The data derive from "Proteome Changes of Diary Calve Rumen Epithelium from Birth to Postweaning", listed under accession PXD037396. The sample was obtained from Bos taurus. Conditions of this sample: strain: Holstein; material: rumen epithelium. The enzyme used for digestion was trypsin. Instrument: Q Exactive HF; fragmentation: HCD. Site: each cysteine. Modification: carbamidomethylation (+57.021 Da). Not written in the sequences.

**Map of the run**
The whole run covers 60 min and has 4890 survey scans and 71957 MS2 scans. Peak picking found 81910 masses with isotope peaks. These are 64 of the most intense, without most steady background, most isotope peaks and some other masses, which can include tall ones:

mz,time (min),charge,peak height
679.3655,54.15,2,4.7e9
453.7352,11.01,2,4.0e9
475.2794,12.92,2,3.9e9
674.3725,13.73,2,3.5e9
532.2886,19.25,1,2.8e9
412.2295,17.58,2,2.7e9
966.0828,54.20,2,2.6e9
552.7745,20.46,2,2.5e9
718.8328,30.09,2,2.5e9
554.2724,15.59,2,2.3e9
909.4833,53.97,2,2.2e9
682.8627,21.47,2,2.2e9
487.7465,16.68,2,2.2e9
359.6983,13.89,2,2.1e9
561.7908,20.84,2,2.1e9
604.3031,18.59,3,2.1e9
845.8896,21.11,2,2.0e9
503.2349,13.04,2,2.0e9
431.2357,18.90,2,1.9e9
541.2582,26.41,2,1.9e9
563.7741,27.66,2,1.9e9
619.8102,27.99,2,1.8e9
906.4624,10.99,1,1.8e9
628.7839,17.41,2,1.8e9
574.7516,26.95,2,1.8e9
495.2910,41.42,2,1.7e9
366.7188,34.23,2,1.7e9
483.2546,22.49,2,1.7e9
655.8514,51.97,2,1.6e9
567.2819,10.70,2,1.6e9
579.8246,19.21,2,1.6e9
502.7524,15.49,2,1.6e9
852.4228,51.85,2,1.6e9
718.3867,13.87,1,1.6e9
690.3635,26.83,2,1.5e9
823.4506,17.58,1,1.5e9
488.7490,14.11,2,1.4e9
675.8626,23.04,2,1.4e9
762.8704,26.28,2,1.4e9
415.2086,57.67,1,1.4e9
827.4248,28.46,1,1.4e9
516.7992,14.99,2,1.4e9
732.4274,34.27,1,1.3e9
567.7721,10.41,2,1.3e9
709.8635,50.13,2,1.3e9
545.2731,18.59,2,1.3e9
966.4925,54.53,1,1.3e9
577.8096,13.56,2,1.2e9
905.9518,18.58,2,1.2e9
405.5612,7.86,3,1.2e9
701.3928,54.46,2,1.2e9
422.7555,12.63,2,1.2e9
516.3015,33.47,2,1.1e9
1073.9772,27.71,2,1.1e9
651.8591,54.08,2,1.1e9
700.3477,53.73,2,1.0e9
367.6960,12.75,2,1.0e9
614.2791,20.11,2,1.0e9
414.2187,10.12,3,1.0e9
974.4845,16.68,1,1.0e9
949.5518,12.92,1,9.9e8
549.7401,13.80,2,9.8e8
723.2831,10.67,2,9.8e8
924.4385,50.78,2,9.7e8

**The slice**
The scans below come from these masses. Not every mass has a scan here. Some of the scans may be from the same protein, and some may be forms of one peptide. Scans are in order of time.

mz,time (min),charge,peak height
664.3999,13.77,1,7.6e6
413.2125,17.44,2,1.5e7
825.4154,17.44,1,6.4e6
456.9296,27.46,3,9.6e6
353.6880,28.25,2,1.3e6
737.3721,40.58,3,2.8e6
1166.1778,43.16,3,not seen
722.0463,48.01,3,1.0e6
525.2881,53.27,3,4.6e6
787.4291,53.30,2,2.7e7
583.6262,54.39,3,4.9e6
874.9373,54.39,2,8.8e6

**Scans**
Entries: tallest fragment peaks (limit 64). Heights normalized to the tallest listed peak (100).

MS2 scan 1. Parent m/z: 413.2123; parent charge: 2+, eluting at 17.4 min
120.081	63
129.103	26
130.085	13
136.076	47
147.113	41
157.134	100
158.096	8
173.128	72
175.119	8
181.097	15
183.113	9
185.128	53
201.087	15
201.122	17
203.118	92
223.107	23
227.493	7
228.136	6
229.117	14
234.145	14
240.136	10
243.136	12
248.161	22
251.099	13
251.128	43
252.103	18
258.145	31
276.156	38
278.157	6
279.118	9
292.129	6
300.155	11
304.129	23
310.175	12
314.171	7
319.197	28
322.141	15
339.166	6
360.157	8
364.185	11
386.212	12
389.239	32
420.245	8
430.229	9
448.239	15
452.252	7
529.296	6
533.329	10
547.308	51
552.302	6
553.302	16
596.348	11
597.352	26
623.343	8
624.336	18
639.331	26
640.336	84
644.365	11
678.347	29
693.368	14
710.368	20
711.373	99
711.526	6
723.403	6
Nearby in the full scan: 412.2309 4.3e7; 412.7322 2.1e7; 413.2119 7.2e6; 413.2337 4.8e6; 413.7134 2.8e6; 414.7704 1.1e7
Leading candidate: FMVEATK [secure]
Fragment ions: 147.113 = y1, 248.161 = y2, 319.197 = y3, 448.239 = y4, 547.308 = y5, 678.347 = y6, 279.118 = b2, 129.103 = y1-H2O, 130.085 = y1-NH3, 430.229 = y4-H2O, 529.296 = y5-H2O, 120.081 = F immonium
Likely interfering peptide: LASYLEK [z=2] - 185.128 = b2, 276.156 = y2, 389.239 = y3, 552.302 = y4, 639.331 = y5, 710.368 = y6

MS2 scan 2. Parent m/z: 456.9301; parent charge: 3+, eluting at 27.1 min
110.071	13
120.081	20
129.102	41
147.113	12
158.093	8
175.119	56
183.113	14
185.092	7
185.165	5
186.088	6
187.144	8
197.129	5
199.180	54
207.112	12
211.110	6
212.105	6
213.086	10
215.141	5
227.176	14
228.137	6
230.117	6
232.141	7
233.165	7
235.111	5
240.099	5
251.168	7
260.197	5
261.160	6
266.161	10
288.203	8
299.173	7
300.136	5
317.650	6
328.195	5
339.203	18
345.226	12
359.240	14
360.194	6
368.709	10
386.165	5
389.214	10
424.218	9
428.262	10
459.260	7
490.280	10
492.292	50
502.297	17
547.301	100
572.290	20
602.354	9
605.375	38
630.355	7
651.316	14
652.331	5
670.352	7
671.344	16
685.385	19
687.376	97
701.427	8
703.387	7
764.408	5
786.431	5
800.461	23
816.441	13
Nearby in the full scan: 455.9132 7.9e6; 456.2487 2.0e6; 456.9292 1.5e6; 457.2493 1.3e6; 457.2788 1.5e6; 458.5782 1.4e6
Leading candidate: HKPSSNILFLGR [secure]
Fragment ions: 175.119 = y1, 232.141 = y2, 345.226 = y3, 492.292 = y4, 605.375 = y5, 266.161 = b2, 651.316 = b6, 764.408 = b7, 158.093 = y1-NH3, 328.195 = y3-NH3, 701.427 = y6-NH3, 317.650 = b6-NH3(2+), 386.165 = int(PSSN), 110.071 = H immonium, 120.081 = F immonium

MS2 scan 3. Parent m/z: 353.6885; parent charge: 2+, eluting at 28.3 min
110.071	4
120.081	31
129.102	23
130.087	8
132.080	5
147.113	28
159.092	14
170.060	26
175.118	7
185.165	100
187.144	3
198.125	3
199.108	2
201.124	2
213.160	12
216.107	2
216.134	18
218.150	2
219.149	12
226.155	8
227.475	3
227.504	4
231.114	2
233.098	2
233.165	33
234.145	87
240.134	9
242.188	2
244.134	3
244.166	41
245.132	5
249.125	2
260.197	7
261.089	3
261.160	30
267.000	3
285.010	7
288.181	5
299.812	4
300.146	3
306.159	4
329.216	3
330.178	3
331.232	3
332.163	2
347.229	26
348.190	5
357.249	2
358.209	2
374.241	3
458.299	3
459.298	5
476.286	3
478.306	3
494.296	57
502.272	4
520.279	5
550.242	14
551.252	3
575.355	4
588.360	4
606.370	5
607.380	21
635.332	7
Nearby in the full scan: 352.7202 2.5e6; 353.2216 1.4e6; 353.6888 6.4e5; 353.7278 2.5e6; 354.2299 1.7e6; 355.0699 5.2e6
Leading candidate: not identified

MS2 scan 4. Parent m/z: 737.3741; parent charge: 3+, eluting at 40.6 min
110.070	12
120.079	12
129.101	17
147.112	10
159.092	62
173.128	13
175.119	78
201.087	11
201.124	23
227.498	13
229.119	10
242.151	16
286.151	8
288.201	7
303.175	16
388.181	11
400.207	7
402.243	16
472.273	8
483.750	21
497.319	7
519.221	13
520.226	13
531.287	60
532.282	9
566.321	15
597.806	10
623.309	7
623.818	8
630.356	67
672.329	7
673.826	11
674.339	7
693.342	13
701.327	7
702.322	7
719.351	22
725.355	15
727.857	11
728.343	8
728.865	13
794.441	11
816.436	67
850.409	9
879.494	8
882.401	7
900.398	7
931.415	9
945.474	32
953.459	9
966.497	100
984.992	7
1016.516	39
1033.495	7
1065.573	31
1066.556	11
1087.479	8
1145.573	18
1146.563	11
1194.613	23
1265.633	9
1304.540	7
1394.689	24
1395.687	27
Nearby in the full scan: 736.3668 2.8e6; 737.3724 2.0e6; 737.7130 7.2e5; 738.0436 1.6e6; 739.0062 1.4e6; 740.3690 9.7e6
Leading candidate: LQVRPAEGDVEAEWVEVQR [secure]
Fragment ions: 175.119 = y1, 303.175 = y2, 402.243 = y3, 531.287 = y4, 630.356 = y5, 816.436 = y6, 945.474 = y7, 1016.516 = y8, 1145.573 = y9, 984.992 = y17(2+), 242.151 = b2, 497.319 = b4, 794.441 = b7, 966.497 = b9, 483.750 = b9(2+), 1065.573 = b10, 1194.613 = b11, 597.806 = b11(2+), 1265.633 = b12, 1394.689 = b13, 286.151 = y2-NH3, 400.207 = y6-NH3(2+), 201.087 = int(AE), 201.124 = int(VE-CO), 229.119 = int(VE), 159.092 = W immonium, 1395.687 = b13 isotope

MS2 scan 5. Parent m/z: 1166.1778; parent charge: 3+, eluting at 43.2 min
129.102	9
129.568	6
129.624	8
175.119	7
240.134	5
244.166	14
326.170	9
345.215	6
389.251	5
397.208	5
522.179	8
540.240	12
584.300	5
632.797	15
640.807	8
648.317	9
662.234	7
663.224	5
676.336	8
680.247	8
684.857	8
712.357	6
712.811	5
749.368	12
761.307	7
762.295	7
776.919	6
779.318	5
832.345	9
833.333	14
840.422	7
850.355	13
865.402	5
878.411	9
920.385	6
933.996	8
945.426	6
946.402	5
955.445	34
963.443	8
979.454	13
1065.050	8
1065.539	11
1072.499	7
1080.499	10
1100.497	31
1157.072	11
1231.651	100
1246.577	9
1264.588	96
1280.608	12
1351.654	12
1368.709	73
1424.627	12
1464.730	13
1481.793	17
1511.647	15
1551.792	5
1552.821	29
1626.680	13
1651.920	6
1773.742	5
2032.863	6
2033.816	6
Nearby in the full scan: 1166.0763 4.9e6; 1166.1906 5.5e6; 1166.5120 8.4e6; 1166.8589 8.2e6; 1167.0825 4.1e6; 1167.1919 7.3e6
Leading candidate: ASEKPAGAQDPIDALSGDFDSCPSTTETSTDTPK [probable]
Fragment ions: 244.166 = y2, 345.215 = y3, 648.317 = y6, 749.368 = y7, 878.411 = y8, 979.454 = y9, 1080.499 = y10, 1264.588 = y12, 632.797 = y12(2+), 1424.627 = y13, 712.811 = y13(2+), 1511.647 = y14, 1626.680 = y15, 1773.742 = y16, 584.300 = b6, 712.357 = b8, 840.422 = b9, 955.445 = b10, 1280.608 = b13, 640.807 = b13(2+), 1351.654 = b14, 676.336 = b14(2+), 1464.730 = b15, 129.102 = y1-H2O, 1246.577 = y12-H2O, 326.170 = int(DPI), 397.208 = int(PIDA), 540.240 = int(PAGAQD)

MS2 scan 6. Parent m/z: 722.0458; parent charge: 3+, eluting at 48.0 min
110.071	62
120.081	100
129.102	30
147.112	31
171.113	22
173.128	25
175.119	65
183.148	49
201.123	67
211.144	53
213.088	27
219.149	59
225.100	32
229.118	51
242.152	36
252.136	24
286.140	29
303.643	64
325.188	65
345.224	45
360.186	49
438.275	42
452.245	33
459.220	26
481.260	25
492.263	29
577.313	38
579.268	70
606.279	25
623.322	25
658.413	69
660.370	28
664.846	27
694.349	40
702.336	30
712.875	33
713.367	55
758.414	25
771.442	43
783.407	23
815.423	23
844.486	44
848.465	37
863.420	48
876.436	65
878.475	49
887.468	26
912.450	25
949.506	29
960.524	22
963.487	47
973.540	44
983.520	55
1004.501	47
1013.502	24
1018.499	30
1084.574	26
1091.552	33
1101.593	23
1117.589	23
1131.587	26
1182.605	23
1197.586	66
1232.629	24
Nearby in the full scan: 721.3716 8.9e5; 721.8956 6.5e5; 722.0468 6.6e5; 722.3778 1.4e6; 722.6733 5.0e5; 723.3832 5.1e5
Leading candidate: HSPFHLLAGLQDGTLAAYPR [secure]
Fragment ions: 175.119 = y1, 577.313 = y5, 848.465 = y8, 963.487 = y9, 1091.552 = y10, 225.100 = b2, 606.279 = b5, 303.643 = b5(2+), 360.186 = b6(2+), 452.245 = b8(2+), 242.152 = int(LAG), 110.071 = H immonium, 120.081 = F immonium

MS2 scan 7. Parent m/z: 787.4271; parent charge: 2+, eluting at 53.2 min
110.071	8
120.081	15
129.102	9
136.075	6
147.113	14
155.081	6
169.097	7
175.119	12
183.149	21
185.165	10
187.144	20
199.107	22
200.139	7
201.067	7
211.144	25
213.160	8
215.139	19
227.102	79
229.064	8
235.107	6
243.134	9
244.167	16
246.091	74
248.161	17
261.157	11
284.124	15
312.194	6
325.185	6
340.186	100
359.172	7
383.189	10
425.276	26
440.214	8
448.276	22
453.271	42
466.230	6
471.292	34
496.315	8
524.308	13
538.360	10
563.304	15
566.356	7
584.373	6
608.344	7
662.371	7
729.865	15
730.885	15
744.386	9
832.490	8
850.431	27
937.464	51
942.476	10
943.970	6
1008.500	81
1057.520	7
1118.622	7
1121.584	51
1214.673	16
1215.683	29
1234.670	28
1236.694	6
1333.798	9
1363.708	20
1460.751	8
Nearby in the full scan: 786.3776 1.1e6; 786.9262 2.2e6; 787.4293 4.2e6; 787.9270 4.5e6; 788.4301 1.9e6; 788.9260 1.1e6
Leading candidate: IPELLASGMVDSLTK [secure]
Fragment ions: 147.113 = y1, 248.161 = y2, 448.276 = y4, 563.304 = y5, 662.371 = y6, 850.431 = y8, 937.464 = y9, 1008.500 = y10, 1121.584 = y11, 1234.670 = y12, 1363.708 = y13, 730.885 = y14(2+), 211.144 = b2, 340.186 = b3, 453.271 = b4, 566.356 = b5, 129.102 = y1-H2O, 183.149 = a2, 312.194 = a3, 425.276 = a4, 538.360 = a5, 187.144 = int(LT-CO), 199.107 = int(PE-CO), 215.139 = int(LT), 227.102 = int(PE), 243.134 = int(EL), 524.308 = int(PELLA)

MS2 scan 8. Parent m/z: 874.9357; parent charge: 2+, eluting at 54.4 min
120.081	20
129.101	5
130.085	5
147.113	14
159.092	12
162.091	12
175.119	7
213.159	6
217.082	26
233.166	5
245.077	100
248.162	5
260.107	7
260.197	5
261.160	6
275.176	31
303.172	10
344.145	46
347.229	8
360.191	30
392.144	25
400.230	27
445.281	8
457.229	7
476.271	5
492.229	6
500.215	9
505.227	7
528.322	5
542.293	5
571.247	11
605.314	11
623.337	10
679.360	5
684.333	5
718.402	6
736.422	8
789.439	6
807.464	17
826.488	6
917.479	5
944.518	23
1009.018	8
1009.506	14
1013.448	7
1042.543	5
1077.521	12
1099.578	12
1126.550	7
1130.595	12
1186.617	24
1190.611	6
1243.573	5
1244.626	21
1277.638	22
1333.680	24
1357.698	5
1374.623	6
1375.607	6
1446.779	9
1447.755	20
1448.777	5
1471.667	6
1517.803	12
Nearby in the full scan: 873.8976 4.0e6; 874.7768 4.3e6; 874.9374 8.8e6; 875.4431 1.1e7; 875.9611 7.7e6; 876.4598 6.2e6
Leading candidate: DEFLNWHALFESIK [secure]
Fragment ions: 147.113 = y1, 260.197 = y2, 347.229 = y3, 476.271 = y4, 623.337 = y5, 736.422 = y6, 807.464 = y7, 944.518 = y8, 1130.595 = y9, 1244.626 = y10, 679.360 = y11(2+), 245.077 = b2, 392.144 = b3, 505.227 = b4, 1013.448 = b8, 129.101 = y1-H2O, 130.085 = y1-NH3, 718.402 = y6-H2O, 789.439 = y7-H2O, 1471.667 = b12-H2O, 217.082 = a2, 233.166 = int(FL-CO), 261.160 = int(FL), 120.081 = F immonium, 159.092 = W immonium

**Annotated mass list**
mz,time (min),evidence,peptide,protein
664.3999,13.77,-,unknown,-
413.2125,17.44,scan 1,FMVEATK,SERPINB1
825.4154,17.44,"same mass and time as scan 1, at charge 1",FMVEATK,SERPINB1
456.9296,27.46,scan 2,HKPSSNILFLGR,SERPINB1
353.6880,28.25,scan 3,unknown,-
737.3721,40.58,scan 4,LQVRPAEGDVEAEWVEVQR,DTD2
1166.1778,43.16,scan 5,ASEKPAGAQDPIDALSGDFDSCPSTTETSTDTPK,Calpastatin (Q9XSX1)
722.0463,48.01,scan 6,HSPFHLLAGLQDGTLAAYPR,ARHGEF10L
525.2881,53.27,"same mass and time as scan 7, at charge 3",IPELLASGMVDSLTK,SERPINB1
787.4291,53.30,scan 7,IPELLASGMVDSLTK,SERPINB1
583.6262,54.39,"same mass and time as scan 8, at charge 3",DEFLNWHALFESIK,KRTDAP (or a close relative)
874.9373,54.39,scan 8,DEFLNWHALFESIK,KRTDAP (or a close relative)

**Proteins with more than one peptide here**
- Scans 1, 2 and 7: 3 peptides of Leukocyte elastase inhibitor (SERPINB1, Q1JPB0). These scans cover residues 143-157, 174-180 and 362-373 of its 377 residues.